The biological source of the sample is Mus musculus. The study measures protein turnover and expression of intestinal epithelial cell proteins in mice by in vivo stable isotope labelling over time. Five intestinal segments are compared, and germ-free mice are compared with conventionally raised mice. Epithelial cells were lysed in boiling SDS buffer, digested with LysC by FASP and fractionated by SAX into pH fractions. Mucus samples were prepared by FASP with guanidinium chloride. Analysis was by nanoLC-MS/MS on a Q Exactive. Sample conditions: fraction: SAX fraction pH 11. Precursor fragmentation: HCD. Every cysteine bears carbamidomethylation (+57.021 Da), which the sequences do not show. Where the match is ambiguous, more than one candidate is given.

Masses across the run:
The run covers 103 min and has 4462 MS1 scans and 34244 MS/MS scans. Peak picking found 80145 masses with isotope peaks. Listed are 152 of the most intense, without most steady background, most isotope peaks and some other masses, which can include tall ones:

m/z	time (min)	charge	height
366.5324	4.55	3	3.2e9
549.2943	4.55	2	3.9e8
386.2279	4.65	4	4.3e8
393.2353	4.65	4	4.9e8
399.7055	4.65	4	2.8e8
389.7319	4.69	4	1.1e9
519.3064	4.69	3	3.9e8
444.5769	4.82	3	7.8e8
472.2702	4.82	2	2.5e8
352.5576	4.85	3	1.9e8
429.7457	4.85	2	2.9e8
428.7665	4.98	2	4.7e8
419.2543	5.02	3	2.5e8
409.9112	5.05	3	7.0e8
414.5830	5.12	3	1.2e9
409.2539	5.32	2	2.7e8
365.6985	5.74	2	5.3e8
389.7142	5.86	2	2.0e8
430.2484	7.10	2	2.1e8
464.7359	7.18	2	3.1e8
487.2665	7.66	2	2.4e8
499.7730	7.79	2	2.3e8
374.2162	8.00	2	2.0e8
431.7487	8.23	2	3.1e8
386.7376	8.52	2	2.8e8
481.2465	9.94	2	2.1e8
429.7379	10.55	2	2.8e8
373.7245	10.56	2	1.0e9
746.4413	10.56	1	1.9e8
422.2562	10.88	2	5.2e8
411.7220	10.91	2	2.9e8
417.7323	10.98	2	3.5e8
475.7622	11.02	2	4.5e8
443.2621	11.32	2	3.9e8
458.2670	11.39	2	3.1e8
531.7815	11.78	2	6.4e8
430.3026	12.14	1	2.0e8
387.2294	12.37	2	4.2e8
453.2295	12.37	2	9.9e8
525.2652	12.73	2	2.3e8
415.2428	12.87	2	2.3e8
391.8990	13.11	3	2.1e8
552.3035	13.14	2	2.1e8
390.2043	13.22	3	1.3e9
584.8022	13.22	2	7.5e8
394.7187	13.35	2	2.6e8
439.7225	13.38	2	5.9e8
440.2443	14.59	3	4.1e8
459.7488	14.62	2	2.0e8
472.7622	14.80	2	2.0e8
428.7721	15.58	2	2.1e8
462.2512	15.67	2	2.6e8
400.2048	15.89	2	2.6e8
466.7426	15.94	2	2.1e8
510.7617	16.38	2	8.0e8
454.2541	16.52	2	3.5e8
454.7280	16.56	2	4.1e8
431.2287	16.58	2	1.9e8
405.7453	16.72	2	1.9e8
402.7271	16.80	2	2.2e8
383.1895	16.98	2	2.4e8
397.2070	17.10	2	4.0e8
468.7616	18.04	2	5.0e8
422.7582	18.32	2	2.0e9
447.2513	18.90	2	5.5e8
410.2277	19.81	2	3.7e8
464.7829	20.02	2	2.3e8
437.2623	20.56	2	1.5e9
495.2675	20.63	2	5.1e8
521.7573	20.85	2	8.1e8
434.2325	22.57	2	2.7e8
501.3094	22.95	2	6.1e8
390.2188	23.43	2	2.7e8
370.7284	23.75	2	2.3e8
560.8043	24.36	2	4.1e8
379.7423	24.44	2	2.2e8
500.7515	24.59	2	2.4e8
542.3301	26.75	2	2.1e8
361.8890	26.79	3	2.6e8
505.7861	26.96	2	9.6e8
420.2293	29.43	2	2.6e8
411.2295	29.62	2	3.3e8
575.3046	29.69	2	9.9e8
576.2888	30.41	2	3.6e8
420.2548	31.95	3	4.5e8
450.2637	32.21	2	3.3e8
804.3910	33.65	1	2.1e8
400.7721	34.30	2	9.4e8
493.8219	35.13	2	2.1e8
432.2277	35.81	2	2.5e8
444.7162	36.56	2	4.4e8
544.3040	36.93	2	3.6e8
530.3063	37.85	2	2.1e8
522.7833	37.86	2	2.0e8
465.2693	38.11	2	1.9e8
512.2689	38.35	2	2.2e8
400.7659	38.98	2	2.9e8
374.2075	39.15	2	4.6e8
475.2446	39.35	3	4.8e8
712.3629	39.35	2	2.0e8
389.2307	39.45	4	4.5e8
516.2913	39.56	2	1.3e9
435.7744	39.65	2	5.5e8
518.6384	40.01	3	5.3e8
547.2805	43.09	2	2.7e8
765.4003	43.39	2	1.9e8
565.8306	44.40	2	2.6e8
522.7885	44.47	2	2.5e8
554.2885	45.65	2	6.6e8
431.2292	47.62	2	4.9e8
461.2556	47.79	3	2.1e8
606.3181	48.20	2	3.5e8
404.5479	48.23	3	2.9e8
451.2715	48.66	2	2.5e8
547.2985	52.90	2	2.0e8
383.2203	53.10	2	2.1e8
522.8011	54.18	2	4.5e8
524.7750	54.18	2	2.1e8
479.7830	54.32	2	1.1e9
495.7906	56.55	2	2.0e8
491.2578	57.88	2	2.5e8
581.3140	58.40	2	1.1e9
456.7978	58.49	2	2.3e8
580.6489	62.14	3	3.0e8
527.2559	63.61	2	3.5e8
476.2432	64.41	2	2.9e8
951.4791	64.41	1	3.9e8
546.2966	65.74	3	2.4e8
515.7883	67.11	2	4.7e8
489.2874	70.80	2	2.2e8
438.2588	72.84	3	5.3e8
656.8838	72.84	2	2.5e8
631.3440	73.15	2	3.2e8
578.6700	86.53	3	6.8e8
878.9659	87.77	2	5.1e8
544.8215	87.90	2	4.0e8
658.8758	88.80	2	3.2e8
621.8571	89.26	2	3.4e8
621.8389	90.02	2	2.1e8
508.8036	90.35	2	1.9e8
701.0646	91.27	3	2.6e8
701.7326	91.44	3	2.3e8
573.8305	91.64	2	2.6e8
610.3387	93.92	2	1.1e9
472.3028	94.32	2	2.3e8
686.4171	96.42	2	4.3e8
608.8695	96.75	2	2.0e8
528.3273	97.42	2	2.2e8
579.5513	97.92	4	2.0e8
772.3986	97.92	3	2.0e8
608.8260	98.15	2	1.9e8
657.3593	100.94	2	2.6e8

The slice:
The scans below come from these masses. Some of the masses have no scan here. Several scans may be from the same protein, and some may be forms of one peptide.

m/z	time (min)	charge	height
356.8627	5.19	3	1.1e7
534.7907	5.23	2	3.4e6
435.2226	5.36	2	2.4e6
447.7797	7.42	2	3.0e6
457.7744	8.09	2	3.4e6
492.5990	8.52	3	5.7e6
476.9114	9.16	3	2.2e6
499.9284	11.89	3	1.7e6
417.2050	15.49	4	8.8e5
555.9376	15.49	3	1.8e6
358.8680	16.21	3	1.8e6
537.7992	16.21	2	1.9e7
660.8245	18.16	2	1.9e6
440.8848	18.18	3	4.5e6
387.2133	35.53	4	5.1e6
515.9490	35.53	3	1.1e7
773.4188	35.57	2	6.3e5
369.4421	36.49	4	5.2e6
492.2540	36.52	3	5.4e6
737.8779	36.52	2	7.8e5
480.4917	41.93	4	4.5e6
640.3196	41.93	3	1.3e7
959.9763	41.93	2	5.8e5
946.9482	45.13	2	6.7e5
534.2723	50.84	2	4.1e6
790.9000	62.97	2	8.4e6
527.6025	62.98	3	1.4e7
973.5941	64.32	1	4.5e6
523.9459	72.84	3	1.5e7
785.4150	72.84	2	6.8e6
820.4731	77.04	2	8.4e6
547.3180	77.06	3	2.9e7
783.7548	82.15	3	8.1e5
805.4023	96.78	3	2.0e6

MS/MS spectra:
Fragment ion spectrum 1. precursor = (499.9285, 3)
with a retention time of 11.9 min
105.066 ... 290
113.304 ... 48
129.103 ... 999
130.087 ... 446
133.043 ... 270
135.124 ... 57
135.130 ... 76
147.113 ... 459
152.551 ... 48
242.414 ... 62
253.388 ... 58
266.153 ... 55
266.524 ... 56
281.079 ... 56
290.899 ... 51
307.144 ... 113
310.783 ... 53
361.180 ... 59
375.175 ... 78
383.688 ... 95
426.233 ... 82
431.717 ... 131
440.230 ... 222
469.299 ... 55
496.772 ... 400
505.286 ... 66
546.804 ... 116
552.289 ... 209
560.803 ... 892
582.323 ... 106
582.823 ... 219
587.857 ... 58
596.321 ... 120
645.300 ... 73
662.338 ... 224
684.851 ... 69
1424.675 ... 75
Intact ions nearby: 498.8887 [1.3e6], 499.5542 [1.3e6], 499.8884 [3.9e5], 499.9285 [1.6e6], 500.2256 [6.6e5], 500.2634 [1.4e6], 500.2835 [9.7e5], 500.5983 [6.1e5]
Best hit: RSDRHNLLQACK
Chance of being right: 99%
Alternative assignments: nothing close
Protein: Structural maintenance of chromosomes protein 1A (Smc1a, Q9CU62)
Peak annotations:
y1-18	129.10
y1-17	130.09
imm. C(cam)	133.04
y1	147.11
y2	307.14
b6-17^2+	375.18
b6^2+	383.69
b7-17^2+	431.72
b7^2+	440.23
b8^2+	496.77
b9-17^2+	552.29
b9^2+	560.80
b10^2+	596.32
y11-18^2+	662.34

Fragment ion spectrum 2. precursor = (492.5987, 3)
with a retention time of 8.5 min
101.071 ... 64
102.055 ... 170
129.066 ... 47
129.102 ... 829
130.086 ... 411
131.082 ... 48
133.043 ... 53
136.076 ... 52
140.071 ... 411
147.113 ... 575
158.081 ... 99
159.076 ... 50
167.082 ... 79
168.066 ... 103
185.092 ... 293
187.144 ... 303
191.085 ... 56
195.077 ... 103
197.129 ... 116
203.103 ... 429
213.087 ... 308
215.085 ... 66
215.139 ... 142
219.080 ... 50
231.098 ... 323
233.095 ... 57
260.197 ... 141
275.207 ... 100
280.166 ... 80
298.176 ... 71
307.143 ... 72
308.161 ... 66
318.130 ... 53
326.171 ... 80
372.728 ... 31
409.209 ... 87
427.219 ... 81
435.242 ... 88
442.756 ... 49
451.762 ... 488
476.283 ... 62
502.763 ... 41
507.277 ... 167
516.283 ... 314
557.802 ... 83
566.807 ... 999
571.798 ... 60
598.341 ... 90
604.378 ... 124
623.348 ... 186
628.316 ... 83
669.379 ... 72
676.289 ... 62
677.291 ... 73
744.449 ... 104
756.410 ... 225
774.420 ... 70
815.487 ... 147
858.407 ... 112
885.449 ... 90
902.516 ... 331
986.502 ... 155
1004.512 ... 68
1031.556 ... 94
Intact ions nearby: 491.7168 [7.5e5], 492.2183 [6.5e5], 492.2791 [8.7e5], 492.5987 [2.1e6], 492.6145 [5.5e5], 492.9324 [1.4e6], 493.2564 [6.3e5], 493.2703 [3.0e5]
Best hit: ETITESAGRQQKK
Chance of being right: 99%
Alternative assignments: nothing close
Protein: Calcium load-activated calcium channel (Tmco1, Q921L3)
Peak annotations:
imm. Q	101.07
a1	102.06
int(AG)	129.07
y1-18	129.10
y1-17	130.09
int(SA-28)	131.08
y1	147.11
int(SA)	159.08
int(TI-28)	187.14
int(TI-18)	197.13
a2	203.10
b2-18	213.09
int(TI)	215.14
b2	231.10
y2	275.21
int(TES)	318.13
b3-18	326.17
y6^2+	372.73
b4-18	427.22
y8-18^2+	442.76
y8^2+	451.76
y9-18^2+	507.28
y9^2+	516.28
y10-18^2+	557.80
y10^2+	566.81
y11^2+	623.35
y6	744.45
y7	815.49
y8	902.52
y9	1031.56

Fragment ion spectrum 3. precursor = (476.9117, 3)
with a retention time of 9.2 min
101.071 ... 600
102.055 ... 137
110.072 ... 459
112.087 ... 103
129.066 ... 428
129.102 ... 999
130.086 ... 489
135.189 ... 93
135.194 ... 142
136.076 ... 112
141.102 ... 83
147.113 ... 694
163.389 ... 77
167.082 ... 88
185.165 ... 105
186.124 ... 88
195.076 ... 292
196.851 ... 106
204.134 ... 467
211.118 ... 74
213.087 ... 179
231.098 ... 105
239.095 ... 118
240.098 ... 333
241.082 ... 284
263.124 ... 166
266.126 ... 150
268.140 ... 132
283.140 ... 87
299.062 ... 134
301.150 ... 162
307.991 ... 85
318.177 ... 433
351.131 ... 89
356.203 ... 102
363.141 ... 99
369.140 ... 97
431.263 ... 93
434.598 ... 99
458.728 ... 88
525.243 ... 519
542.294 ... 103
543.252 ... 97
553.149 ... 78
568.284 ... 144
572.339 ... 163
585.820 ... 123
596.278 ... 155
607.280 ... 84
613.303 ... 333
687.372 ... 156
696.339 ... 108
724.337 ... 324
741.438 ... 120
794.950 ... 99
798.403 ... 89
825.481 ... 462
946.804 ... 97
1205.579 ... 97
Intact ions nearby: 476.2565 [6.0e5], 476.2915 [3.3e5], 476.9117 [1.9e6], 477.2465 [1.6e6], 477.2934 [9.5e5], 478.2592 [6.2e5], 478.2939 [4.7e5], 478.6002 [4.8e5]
Best hit: EEQRAQQQLNGK
Chance of being right: 99%
Alternative assignments: nothing close
Protein: STE20-like serine/threonine-protein kinase (Slk, O54988)
Peak annotations:
imm. Q	101.07
a1	102.06
imm. R-17	112.09
y1-18	129.10
y1-17	130.09
y1	147.11
y2-18	186.12
y2	204.13
a2	231.10
b2-18	241.08
b4-18^2+	263.12
y3-17	301.15
y3	318.18
int(QRA)	356.20
b3-18	369.14
y4	431.26
b4-18	525.24
y5-17	542.29
b4	543.25
y10^2+	585.82
b5-18	596.28
b10^2+	613.30
y6	687.37
b6-18	724.34
y7-17	798.40

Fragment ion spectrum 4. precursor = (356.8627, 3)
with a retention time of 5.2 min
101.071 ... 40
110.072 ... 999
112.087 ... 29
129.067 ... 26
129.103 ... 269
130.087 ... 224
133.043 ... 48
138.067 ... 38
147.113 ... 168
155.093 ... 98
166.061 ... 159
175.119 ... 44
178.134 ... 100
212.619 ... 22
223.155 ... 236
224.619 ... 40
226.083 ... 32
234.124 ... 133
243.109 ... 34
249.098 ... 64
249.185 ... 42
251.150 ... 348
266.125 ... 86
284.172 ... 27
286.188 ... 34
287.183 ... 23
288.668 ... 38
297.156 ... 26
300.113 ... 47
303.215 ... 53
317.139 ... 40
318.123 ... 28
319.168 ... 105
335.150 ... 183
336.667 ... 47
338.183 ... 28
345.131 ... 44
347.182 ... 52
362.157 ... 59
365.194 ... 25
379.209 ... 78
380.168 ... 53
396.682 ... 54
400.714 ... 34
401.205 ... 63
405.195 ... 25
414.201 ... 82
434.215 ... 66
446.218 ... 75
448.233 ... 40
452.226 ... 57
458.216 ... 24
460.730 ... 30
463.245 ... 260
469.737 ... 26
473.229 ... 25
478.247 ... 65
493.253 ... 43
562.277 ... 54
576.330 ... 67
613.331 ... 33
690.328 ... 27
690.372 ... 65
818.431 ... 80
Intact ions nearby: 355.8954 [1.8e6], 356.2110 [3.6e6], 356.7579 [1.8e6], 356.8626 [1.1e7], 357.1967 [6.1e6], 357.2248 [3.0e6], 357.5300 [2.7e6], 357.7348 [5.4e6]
Best hit: LHQNICRK
Chance of being right: 99%
Alternative assignments: nothing close
Protein: Phenylalanine--tRNA ligase beta subunit (Farsb, Q9WUA2)
Peak annotations:
imm. Q	101.07
imm. H	110.07
imm. R-17	112.09
y1-18	129.10
y1-17	130.09
imm. C(cam)	133.04
y1	147.11
a2	223.16
int(QN)	243.11
b2	251.15
int(HQ)	266.13
y2-17	286.19
y4^2+	288.67
y2	303.22
int(CR)	317.14
y7^3+	319.17
b3	379.21
int(HQN)	380.17
y6-17^2+	401.21
y3-17	446.22
y3	463.25
y7-17^2+	469.74
y7^2+	478.25
b4	493.25
y4	576.33
y5	690.37
y6	818.43

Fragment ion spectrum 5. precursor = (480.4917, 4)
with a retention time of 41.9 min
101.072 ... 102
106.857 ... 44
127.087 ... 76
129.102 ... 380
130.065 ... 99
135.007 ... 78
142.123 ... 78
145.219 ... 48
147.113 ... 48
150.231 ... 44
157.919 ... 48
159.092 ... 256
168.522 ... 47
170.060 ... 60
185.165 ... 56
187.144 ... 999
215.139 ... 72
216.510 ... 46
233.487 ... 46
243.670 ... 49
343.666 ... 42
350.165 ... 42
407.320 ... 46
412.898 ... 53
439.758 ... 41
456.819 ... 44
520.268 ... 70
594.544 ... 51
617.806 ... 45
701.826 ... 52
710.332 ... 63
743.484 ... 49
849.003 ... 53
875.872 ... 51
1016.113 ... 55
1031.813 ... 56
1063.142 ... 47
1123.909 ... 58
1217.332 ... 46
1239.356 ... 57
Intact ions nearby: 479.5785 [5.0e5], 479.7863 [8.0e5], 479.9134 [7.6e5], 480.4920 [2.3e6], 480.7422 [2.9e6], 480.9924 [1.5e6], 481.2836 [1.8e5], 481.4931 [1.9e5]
Best hit: TIVWEGKNENEVGRCK
Chance of being right: 90%
Alternative assignments: nothing close
Protein: GDP-mannose 4,6 dehydratase (Gmds, Q8K0C9)
Peak annotations:
y1-18	129.10
y1	147.11
imm. W	159.09
a2	187.14
b2	215.14
y4	520.27
y12-17^2+	701.83
y12^2+	710.33

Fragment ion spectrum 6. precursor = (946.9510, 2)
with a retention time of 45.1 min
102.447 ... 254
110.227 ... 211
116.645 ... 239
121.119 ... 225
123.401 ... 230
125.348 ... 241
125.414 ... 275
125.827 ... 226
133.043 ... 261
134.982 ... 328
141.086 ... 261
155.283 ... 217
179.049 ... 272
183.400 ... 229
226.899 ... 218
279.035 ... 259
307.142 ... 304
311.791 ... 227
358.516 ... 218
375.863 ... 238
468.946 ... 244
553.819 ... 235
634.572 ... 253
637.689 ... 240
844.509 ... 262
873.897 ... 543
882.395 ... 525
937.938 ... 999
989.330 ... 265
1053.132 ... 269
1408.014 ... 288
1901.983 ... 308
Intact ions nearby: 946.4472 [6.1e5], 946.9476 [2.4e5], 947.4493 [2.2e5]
Best hit: unidentified

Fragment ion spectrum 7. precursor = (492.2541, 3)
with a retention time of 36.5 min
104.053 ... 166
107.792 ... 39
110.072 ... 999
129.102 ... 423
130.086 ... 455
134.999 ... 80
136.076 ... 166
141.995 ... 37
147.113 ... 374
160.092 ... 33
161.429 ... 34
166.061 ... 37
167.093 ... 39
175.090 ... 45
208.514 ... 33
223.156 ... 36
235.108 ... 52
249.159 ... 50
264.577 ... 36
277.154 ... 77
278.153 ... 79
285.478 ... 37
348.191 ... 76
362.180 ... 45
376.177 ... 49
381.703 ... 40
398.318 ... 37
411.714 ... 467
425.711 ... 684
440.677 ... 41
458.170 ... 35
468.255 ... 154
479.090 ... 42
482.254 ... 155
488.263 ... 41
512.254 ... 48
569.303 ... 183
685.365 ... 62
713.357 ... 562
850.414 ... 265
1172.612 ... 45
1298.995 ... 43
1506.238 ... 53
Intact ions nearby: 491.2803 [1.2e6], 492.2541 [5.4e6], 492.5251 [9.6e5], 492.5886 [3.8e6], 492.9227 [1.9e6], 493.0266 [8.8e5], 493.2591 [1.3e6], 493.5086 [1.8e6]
Best hit: VTRPDSGHLYAMK
Chance of being right: 99%
Alternative assignments: nothing close
Protein: Ribosomal protein S6 kinase alpha-1 (Rps6ka1, P18653)
Peak annotations:
imm. M	104.05
imm. H	110.07
y1-18	129.10
y1-17	130.09
imm. Y	136.08
y1	147.11
int(YA)	235.11
int(LY-28)	249.16
int(LY)	277.15
y2	278.15
int(LYA)	348.19
y6^2+	381.70
b8^2+	425.71
b9^2+	482.25
y4	512.25
b5	569.30
a7	685.37
b7	713.36
b8	850.41

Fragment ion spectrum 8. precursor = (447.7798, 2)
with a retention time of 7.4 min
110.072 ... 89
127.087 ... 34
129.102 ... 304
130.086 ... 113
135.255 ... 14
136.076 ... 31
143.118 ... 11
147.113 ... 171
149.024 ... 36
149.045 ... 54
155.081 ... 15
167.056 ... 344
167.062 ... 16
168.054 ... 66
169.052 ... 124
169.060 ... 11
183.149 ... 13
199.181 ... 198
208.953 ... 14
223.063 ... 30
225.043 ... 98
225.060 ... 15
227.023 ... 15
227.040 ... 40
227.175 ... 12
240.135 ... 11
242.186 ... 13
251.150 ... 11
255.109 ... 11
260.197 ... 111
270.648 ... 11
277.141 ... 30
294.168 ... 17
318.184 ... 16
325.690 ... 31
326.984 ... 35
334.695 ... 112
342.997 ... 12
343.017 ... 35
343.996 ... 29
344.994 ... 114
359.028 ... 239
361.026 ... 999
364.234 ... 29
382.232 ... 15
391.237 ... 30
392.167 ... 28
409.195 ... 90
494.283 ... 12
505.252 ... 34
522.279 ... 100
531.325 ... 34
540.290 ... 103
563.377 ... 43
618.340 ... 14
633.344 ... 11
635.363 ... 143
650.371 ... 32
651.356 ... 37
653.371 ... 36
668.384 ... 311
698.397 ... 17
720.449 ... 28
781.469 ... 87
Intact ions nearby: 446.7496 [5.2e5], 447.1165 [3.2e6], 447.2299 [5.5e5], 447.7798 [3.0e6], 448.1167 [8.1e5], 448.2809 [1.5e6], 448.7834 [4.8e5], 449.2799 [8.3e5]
Best hit: IIHRDLK
Chance of being right: 35%
Alternative assignments: LIHRDIK, 35%; ILHRDLK, 5%; LIHRDLK, 5%
Mass alone cannot separate the I and L versions.
Protein: STE20-like serine/threonine-protein kinase (Slk, O54988) (or a close relative)
Peak annotations (first sequence):
imm. H	110.07
y1-18	129.10
y1-17	130.09
y1	147.11
a2	199.18
b2	227.18
y2-18	242.19
y2	260.20
b5^2+	318.18
y5-18^2+	325.69
y5^2+	334.70
b3	364.23
y6-18^2+	382.23
y6^2+	391.24
int(HRD)	409.20
int(IHRD)	522.28
y4	531.33
b5-17	618.34
b5	635.36
y5-18	650.37
y5-17	651.36
y5	668.38
y6	781.47

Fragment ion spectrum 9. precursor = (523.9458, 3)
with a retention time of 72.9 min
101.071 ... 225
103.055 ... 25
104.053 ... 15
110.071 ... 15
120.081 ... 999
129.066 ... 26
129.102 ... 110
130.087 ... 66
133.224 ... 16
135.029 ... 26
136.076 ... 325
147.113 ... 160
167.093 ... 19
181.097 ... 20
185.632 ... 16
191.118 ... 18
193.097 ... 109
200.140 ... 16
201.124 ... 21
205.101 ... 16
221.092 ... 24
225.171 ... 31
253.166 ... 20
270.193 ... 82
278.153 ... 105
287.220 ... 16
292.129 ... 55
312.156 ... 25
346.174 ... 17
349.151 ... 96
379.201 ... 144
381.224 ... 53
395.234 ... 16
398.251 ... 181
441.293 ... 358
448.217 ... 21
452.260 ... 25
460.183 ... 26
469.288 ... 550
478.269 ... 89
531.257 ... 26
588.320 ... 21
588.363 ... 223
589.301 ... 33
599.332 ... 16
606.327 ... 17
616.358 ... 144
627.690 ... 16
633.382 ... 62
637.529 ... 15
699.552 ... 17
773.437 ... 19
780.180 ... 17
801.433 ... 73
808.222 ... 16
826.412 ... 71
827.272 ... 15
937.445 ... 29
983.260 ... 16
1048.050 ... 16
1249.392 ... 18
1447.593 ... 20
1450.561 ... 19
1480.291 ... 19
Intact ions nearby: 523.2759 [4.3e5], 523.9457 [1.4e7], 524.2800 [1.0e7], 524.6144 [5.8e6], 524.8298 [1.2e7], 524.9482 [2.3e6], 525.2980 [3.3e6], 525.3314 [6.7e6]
Best hit: RLQAFQGYQVTMK
Chance of being right: 99%
Alternative assignments: nothing close
Protein: Ornithine transcarbamylase, mitochondrial (Otc, P11725)
Peak annotations:
imm. Q	101.07
imm. M	104.05
imm. F	120.08
y1-18	129.10
y1-17	130.09
imm. Y	136.08
y1	147.11
y3-18^2+	181.10
b3-17^2+	191.12
int(GY-28)	193.10
int(VT)	201.12
int(GY)	221.09
b2-17	253.17
b2	270.19
y2	278.15
int(YQ)	292.13
int(QGY)	349.15
y3	379.20
b3-17	381.22
b3	398.25
a4	441.29
int(GYQV)	448.22
b4-17	452.26
b4	469.29
y4	478.27
y5-18	588.32
a5	588.36
y5-17	589.30
b5-17	599.33
y5	606.33
b5	616.36
a7	773.44
b7	801.43
y7	826.41
y8-17	937.45

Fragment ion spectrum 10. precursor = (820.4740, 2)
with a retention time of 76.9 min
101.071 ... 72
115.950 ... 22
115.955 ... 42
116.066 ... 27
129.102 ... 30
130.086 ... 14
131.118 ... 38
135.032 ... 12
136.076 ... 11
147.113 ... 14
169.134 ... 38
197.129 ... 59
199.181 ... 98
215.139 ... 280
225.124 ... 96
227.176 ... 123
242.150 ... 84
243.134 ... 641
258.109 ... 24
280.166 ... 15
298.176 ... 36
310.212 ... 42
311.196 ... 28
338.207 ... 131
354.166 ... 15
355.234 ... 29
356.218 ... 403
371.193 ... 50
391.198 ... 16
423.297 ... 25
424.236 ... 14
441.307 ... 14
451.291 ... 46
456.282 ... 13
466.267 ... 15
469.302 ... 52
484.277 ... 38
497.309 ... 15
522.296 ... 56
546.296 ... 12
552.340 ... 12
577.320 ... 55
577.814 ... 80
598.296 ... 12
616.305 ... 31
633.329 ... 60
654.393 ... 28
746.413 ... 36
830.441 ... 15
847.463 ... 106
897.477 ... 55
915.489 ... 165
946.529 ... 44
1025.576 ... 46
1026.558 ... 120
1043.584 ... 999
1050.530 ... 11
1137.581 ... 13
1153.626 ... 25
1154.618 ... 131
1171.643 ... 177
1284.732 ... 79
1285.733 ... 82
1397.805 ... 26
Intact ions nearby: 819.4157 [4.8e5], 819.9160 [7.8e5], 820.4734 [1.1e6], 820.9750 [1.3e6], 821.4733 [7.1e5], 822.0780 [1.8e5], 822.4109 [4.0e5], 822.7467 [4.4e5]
Best hit: ELLLQPVTISRNEK
Chance of being right: 99%
Alternative assignments: nothing close
Protein: Actin-related protein 2/3 complex subunit 4 (Arpc4, P59999)
Peak annotations:
imm. Q	101.07
y1-18	129.10
y1-17	130.09
y1	147.11
int(PV-28)	169.13
int(PV)	197.13
int(LL-28)	199.18
a2	215.14
b2-18	225.12
int(LL)	227.18
int(LQ)	242.15
b2	243.13
int(PVT-18)	280.17
int(PVT)	298.18
b3-18	338.21
int(LLQ)	355.23
b3	356.22
y7^2+	424.24
a4	441.31
b4-18	451.29
b4	469.30
y9^2+	522.30
y4	546.30
y10-18^2+	577.32
y10-17^2+	577.81
y5-17	616.31
y5	633.33
int(PVTISR)	654.39
y6	746.41
y7-17	830.44
y7	847.46
y8	946.53
y9-18	1025.58
y9-17	1026.56
y9	1043.58
y10-18	1153.63
y10-17	1154.62
y10	1171.64
y11	1284.73
y11 13C	1285.73
y12	1397.81

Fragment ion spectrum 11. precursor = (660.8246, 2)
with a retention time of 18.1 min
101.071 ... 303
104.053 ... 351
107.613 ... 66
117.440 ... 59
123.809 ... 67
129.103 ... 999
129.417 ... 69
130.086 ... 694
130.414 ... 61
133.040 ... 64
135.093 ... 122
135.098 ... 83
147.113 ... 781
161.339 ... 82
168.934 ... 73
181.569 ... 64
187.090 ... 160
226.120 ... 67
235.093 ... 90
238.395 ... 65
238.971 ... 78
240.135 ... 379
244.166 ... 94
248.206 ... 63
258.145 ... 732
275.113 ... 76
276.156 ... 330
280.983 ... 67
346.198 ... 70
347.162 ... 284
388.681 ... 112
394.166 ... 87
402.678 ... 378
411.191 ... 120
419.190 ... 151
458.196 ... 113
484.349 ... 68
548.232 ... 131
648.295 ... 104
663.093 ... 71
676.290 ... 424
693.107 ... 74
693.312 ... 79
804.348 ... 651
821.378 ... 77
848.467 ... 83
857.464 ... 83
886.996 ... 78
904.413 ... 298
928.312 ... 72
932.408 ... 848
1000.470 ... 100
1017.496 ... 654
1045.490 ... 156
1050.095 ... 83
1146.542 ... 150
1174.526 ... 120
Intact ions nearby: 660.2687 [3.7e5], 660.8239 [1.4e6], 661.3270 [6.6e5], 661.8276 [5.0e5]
Best hit: MMREQQQIEK
Chance of being right: 99%
Alternative assignments: nothing close
Protein: Structural maintenance of chromosomes protein 1A (Smc1a, Q9CU62)
Peak annotations:
imm. Q	101.07
imm. M	104.05
y1-18	129.10
y1-17	130.09
y1	147.11
a2	235.09
y2-18	258.15
y2	276.16
b6-17^2+	394.17
b6^2+	402.68
b3	419.19
b7-17^2+	458.20
b4	548.23
a5	648.30
b5	676.29
b6	804.35
a7	904.41
b7	932.41
a8	1017.50
b8	1045.49
a9	1146.54
b9	1174.53

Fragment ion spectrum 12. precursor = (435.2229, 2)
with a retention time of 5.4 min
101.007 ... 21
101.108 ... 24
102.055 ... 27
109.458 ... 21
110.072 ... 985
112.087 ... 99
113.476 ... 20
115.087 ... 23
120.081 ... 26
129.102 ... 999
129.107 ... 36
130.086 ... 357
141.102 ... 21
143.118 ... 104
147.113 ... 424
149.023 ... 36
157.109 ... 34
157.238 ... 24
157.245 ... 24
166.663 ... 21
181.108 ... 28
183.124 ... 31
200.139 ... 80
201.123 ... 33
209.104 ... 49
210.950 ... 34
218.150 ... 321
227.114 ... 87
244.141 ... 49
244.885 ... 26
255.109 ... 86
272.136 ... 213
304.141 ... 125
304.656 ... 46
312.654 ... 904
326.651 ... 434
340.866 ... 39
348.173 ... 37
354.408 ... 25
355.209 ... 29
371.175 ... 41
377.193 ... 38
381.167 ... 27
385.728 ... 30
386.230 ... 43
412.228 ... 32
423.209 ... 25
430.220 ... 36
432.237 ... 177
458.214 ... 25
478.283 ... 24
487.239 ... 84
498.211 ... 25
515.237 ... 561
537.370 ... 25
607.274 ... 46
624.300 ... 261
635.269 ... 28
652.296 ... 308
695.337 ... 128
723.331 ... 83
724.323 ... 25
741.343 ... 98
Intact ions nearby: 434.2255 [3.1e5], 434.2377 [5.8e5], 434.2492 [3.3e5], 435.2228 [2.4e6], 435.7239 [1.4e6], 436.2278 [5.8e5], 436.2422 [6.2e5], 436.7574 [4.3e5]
Best hit: RDWGHAK
Chance of being right: 99%
Alternative assignments: nothing close
Protein: GDP-mannose 4,6 dehydratase (Gmds, Q8K0C9)
Peak annotations:
imm. K	101.11
imm. H	110.07
imm. R-17	112.09
y1-18	129.10
y1-17	130.09
y1	147.11
int(HA-28)	181.11
y2-18	200.14
y2-17	201.12
int(HA)	209.10
y2	218.15
a2	244.14
b2-17	255.11
b2	272.14
b5^2+	326.65
y3	355.21
int(WGH)	381.17
y4	412.23
a3	430.22
b3	458.21
a4	487.24
b4-17	498.21
b4	515.24
a5	624.30
b5-17	635.27
b5	652.30
a6	695.34
b6	723.33

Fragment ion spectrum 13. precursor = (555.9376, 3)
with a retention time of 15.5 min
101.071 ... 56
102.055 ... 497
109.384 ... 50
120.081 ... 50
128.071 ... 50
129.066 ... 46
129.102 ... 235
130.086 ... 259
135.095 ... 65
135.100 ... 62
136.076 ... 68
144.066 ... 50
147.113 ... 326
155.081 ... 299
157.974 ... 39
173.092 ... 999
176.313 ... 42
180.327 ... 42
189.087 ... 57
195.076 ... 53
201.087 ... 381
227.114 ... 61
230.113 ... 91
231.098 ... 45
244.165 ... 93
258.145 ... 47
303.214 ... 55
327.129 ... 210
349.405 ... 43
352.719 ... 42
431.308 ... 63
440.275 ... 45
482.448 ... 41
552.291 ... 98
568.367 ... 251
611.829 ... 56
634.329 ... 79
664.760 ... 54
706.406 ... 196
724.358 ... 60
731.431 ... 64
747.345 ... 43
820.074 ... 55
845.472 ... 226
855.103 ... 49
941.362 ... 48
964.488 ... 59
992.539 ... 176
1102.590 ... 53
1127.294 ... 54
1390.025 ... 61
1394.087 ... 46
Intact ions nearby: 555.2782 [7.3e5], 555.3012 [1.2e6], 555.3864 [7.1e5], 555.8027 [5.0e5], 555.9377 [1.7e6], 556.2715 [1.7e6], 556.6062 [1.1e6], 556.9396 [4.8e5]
Best hit: AEEDTQFNYHRKK
Chance of being right: 99%
Alternative assignments: nothing close
Protein: Structural maintenance of chromosomes protein 1A (Smc1a, Q9CU62)
Peak annotations:
imm. Q	101.07
imm. E	102.06
imm. F	120.08
y1-18	129.10
y1-17	130.09
imm. Y	136.08
y1	147.11
a2	173.09
b2	201.09
int(TQ)	230.11
y3	431.31
y8-17^2+	552.29
y4	568.37
y11-18^2+	724.36
y5	731.43
y6	845.47
y7	992.54

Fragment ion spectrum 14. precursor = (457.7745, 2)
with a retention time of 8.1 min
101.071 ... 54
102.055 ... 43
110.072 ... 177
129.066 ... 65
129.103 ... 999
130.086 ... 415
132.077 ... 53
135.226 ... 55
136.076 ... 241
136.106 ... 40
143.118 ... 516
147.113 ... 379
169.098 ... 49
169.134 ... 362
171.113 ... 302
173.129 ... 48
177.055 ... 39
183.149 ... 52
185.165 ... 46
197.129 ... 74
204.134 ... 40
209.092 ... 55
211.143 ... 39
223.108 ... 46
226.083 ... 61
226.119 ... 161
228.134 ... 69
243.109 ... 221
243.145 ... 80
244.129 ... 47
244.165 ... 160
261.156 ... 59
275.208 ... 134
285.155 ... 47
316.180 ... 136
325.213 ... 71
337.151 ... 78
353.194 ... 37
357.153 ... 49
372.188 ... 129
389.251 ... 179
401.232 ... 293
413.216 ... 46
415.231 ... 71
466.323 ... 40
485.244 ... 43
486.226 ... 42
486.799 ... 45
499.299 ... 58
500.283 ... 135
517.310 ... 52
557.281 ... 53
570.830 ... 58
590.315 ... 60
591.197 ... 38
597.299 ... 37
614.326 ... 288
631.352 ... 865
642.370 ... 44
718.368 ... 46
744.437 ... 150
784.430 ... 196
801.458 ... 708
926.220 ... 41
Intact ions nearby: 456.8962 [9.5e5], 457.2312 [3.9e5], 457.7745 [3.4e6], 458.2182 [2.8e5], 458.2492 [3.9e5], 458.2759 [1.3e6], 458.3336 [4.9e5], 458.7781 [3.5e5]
Best hit: LGINQNKK
Chance of being right: 99%
Alternative assignments: nothing close
Protein: Sodium/hydrogen exchanger 3 (Slc9a3, G3X939)
Peak annotations:
imm. Q	101.07
y1-18	129.10
y1-17	130.09
a2	143.12
y1	147.11
b2	171.11
int(IN)	228.13
int(NQ)	243.11
int(NK)	243.15
y2	275.21
int(GIN)	285.16
y5^2+	316.18
int(NQN)	357.15
y3	389.25
y7^2+	401.23
int(GINQ)	413.22
int(NQNK)	485.24
y4-18	499.30
y4-17	500.28
y4	517.31
y5-17	614.33
y5	631.35
y6	744.44
y7-17	784.43
y7	801.46

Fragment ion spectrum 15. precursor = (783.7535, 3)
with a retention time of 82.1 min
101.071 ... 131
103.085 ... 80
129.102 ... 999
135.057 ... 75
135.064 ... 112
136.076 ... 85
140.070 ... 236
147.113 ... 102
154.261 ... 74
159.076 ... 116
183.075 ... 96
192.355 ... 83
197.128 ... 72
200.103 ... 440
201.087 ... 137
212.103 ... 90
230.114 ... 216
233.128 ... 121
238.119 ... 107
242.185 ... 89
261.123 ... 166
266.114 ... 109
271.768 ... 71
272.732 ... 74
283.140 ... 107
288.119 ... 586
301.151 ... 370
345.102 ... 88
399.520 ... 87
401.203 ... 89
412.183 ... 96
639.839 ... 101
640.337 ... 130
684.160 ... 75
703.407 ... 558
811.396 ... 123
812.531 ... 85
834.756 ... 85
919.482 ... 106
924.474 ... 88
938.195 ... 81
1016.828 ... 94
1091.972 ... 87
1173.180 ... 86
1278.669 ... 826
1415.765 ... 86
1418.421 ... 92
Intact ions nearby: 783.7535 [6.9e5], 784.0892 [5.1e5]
Best hit: QTAQISAELKPYVTDGRITEK picked at isotope +1
Chance of being right: 90%
Alternative assignments: nothing close
Protein: Oxidoreductase NAD-binding domain-containing protein 1 (Oxnad1, Q8VE38)
Peak annotations:
a1	101.07
y1-18	129.10
imm. Y	136.08
y1	147.11
b2-18	212.10
b2	230.11
b3-18	283.14
int(SAE)	288.12
b3	301.15
y7-17^2+	401.20
b4-17	412.18
y11^2+	639.84
y11^2+ 13C	640.34
y6	703.41
b8-18	811.40
y8	919.48
b9-18	924.47
y11	1278.67

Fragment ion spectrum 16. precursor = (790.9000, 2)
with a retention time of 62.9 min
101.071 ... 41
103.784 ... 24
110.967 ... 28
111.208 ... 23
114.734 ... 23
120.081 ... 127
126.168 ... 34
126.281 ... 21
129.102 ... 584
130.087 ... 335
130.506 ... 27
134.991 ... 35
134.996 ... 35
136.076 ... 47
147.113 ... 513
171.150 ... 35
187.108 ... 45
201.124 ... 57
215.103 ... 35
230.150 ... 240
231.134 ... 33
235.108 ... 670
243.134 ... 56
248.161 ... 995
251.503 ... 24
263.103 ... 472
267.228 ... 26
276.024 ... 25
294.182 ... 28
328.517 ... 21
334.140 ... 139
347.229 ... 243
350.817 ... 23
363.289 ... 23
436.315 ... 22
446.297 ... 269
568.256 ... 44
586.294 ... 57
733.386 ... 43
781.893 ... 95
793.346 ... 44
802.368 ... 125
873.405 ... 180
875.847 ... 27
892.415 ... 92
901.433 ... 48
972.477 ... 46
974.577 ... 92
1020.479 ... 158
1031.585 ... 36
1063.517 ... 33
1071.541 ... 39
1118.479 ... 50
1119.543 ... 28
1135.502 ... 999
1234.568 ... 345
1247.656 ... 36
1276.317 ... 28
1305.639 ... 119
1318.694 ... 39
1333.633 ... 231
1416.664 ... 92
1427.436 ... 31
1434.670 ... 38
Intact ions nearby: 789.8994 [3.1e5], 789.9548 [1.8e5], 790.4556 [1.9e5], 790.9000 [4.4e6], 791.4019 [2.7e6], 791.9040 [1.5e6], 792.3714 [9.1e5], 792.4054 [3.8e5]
Best hit: DFASESRVQDVVTK
Chance of being right: 98%
Alternative assignments: nothing close
Protein: Heat shock protein 75 kDa, mitochondrial (Trap1, Q9CQN1)
Peak annotations:
imm. Q	101.07
imm. F	120.08
y1-18	129.10
y1-17	130.09
y1	147.11
int(DV-28)	187.11
int(VT)	201.12
int(DV)	215.10
y2-18	230.15
y2-17	231.13
a2	235.11
y2	248.16
b2	263.10
b3	334.14
y3	347.23
y4	446.30
b10^2+	568.26
y13^2+	733.39
parent-18^2+	781.89
b7	793.35
b8	892.42
b9	1020.48
y9	1031.59
b10-17	1118.48
b10	1135.50
b11	1234.57
y11	1247.66
a12	1305.64
y12	1318.69
b12	1333.63
b13-18	1416.66

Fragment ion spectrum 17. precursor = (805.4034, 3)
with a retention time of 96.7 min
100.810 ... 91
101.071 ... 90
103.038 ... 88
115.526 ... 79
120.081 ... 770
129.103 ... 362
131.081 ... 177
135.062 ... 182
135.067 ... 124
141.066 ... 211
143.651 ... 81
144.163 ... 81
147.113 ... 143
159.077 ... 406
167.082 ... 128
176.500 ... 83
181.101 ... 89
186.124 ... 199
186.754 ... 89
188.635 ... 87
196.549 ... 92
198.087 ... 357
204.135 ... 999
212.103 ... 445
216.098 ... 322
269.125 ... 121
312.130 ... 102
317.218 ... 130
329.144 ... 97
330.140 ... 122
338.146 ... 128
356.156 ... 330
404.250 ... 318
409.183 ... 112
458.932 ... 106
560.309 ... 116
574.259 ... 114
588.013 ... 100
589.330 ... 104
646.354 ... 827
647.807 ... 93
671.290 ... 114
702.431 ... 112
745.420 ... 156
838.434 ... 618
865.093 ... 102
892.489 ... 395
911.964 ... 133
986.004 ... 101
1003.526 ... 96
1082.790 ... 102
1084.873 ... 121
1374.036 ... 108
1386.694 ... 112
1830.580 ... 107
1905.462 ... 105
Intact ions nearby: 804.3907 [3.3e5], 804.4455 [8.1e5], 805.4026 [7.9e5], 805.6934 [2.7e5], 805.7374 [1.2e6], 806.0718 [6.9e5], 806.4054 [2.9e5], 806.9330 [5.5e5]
Best hit: ASAGSAFFPGRCAEIFVGGQSIGK
Chance of being right: 90%
Alternative assignments: nothing close
Protein: Phenylalanine--tRNA ligase beta subunit (Farsb, Q9WUA2)
Peak annotations:
imm. Q	101.07
imm. F	120.08
y1-18	129.10
a2	131.08
b2-18	141.07
y1	147.11
b2	159.08
y2-18	186.12
int(QS-18)	198.09
y2	204.14
b3-18	212.10
int(QS)	216.10
b4-18	269.13
y3	317.22
int(GGQS)	330.14
b5-18	356.16
y4	404.25
b7-18	574.26
y6	589.33
y7	646.35
int(PGRCAE)	671.29
y8	745.42
y16^2+	838.43
y9	892.49
y17^2+	911.96

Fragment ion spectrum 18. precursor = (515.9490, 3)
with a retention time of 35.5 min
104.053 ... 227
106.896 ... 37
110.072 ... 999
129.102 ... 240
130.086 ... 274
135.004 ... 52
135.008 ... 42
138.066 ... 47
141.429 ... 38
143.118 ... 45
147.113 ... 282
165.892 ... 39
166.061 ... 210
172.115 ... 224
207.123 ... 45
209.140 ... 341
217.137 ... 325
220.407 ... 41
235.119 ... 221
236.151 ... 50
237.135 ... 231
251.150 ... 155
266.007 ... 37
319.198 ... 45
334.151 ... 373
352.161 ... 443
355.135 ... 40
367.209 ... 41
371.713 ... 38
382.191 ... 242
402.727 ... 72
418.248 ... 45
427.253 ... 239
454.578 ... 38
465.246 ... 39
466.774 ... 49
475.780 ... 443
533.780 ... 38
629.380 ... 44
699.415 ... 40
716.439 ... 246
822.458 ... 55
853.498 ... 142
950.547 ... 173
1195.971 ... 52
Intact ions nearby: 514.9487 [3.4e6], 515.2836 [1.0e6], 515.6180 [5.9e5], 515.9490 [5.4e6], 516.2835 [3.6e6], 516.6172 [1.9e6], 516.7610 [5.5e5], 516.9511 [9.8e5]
Best hit: MLHVDPHQRLTAK
Chance of being right: 99%
Alternative assignments: nothing close
Protein: Ribosomal protein S6 kinase alpha-1 (Rps6ka1, P18653)
Peak annotations:
imm. M	104.05
imm. H	110.07
y1-18	129.10
y1-17	130.09
y1	147.11
int(PH-28)	207.12
int(HV-28)	209.14
a2	217.14
int(PH)	235.12
int(HV)	237.14
int(LH)	251.15
y3	319.20
int(HVD)	352.16
b3	382.19
y7-18^2+	418.25
y7^2+	427.25
int(LHVD)	465.25
y8-18^2+	466.77
y8^2+	475.78
y6-17	699.42
y6	716.44
y7	853.50
y8	950.55

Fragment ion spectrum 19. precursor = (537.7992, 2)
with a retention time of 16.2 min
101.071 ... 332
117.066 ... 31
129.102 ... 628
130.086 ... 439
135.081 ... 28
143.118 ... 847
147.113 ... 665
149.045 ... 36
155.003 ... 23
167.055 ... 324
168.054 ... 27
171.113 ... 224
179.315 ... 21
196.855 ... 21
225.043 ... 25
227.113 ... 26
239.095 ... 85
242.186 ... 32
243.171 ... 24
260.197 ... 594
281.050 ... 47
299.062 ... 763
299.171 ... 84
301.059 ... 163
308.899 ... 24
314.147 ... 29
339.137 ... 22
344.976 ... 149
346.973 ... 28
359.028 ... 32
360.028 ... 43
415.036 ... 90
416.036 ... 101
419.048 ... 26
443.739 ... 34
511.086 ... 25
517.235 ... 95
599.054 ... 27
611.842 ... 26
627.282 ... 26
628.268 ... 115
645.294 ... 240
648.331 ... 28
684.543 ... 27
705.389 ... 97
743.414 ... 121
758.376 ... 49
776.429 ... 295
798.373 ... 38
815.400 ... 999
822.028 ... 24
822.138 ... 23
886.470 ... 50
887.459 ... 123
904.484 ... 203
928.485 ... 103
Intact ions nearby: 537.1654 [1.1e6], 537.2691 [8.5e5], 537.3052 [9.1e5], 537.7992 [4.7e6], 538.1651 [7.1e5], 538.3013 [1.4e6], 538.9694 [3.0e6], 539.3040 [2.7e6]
Best hit: GLQASRSDIK
Chance of being right: 99%
Alternative assignments: nothing close
Protein: Serine palmitoyltransferase 1 (Sptlc1, O35704)
Peak annotations:
imm. Q	101.07
y1-18	129.10
y1-17	130.09
a2	143.12
y1	147.11
b2	171.11
y2-18	242.19
y2-17	243.17
y2	260.20
b3	299.17
y8-18^2+	443.74
y6	705.39
y7	776.43
b8-17	798.37
b8	815.40
y8-18	886.47
y8-17	887.46
y8	904.48
b9	928.49

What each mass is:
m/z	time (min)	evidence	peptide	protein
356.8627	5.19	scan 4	LHQNICRK	Farsb
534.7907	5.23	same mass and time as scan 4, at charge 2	LHQNICRK	Farsb
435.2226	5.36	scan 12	RDWGHAK	Gmds
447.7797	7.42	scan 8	IIHRDLK (I or L uncertain)	Slk (or a close relative)
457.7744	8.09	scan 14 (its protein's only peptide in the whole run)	LGINQNKK	Slc9a3 (rests on one peptide)
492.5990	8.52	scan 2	ETITESAGRQQKK	Tmco1
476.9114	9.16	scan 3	EEQRAQQQLNGK	Slk
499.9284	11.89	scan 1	RSDRHNLLQACK	Smc1a
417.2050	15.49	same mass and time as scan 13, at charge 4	AEEDTQFNYHRKK	Smc1a
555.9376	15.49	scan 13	AEEDTQFNYHRKK	Smc1a
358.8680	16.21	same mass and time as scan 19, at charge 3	GLQASRSDIK	Sptlc1
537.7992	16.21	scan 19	GLQASRSDIK	Sptlc1
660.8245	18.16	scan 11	MMREQQQIEK	Smc1a
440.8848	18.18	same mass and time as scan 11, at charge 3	MMREQQQIEK	Smc1a
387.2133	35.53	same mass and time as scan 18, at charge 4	MLHVDPHQRLTAK	Rps6ka1
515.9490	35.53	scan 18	MLHVDPHQRLTAK	Rps6ka1
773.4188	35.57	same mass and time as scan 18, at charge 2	MLHVDPHQRLTAK	Rps6ka1
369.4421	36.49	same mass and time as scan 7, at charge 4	VTRPDSGHLYAMK	Rps6ka1
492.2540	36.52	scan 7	VTRPDSGHLYAMK	Rps6ka1
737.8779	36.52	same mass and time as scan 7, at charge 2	VTRPDSGHLYAMK	Rps6ka1
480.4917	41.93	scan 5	TIVWEGKNENEVGRCK	Gmds
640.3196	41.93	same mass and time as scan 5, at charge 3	TIVWEGKNENEVGRCK	Gmds
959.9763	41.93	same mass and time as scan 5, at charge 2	TIVWEGKNENEVGRCK	Gmds
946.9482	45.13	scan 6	not assigned	-
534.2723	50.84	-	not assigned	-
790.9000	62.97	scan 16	DFASESRVQDVVTK	Trap1
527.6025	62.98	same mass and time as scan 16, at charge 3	DFASESRVQDVVTK	Trap1
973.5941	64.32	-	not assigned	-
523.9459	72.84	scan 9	RLQAFQGYQVTMK	Otc
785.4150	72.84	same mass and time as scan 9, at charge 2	RLQAFQGYQVTMK	Otc
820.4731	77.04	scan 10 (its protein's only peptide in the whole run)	ELLLQPVTISRNEK	Arpc4 (rests on one peptide)
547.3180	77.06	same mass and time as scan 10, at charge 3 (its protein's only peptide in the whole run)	ELLLQPVTISRNEK	Arpc4 (rests on one peptide)
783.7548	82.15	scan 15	QTAQISAELKPYVTDGRITEK picked at isotope +1	Oxnad1
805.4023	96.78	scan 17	ASAGSAFFPGRCAEIFVGGQSIGK	Farsb

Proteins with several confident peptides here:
- Scans 1, 11 and 13: 3 peptides of Structural maintenance of chromosomes protein 1A (Smc1a, Q9CU62). These scans cover residues 178-190, 273-282 and 923-934 of its 1233 residues.
- Scans 3 and 8: 2 peptides of STE20-like serine/threonine-protein kinase (Slk, O54988). These scans cover residues 151-157 and 838-849 of its 1233 residues. 1 of the peptides could also come from a close relative.
- Scans 4 and 17: 2 peptides of Phenylalanine--tRNA ligase beta subunit (Farsb, Q9WUA2). These scans cover residues 146-153 and 537-560 of its 589 residues.
- Scans 5 and 12: 2 peptides of GDP-mannose 4,6 dehydratase (Gmds, Q8K0C9). These scans cover residues 247-253 and 295-310 of its 372 residues.
- Scans 7 and 18: 2 peptides of Ribosomal protein S6 kinase alpha-1 (Rps6ka1, P18653). These scans cover residues 82-94 and 644-656 of its 724 residues.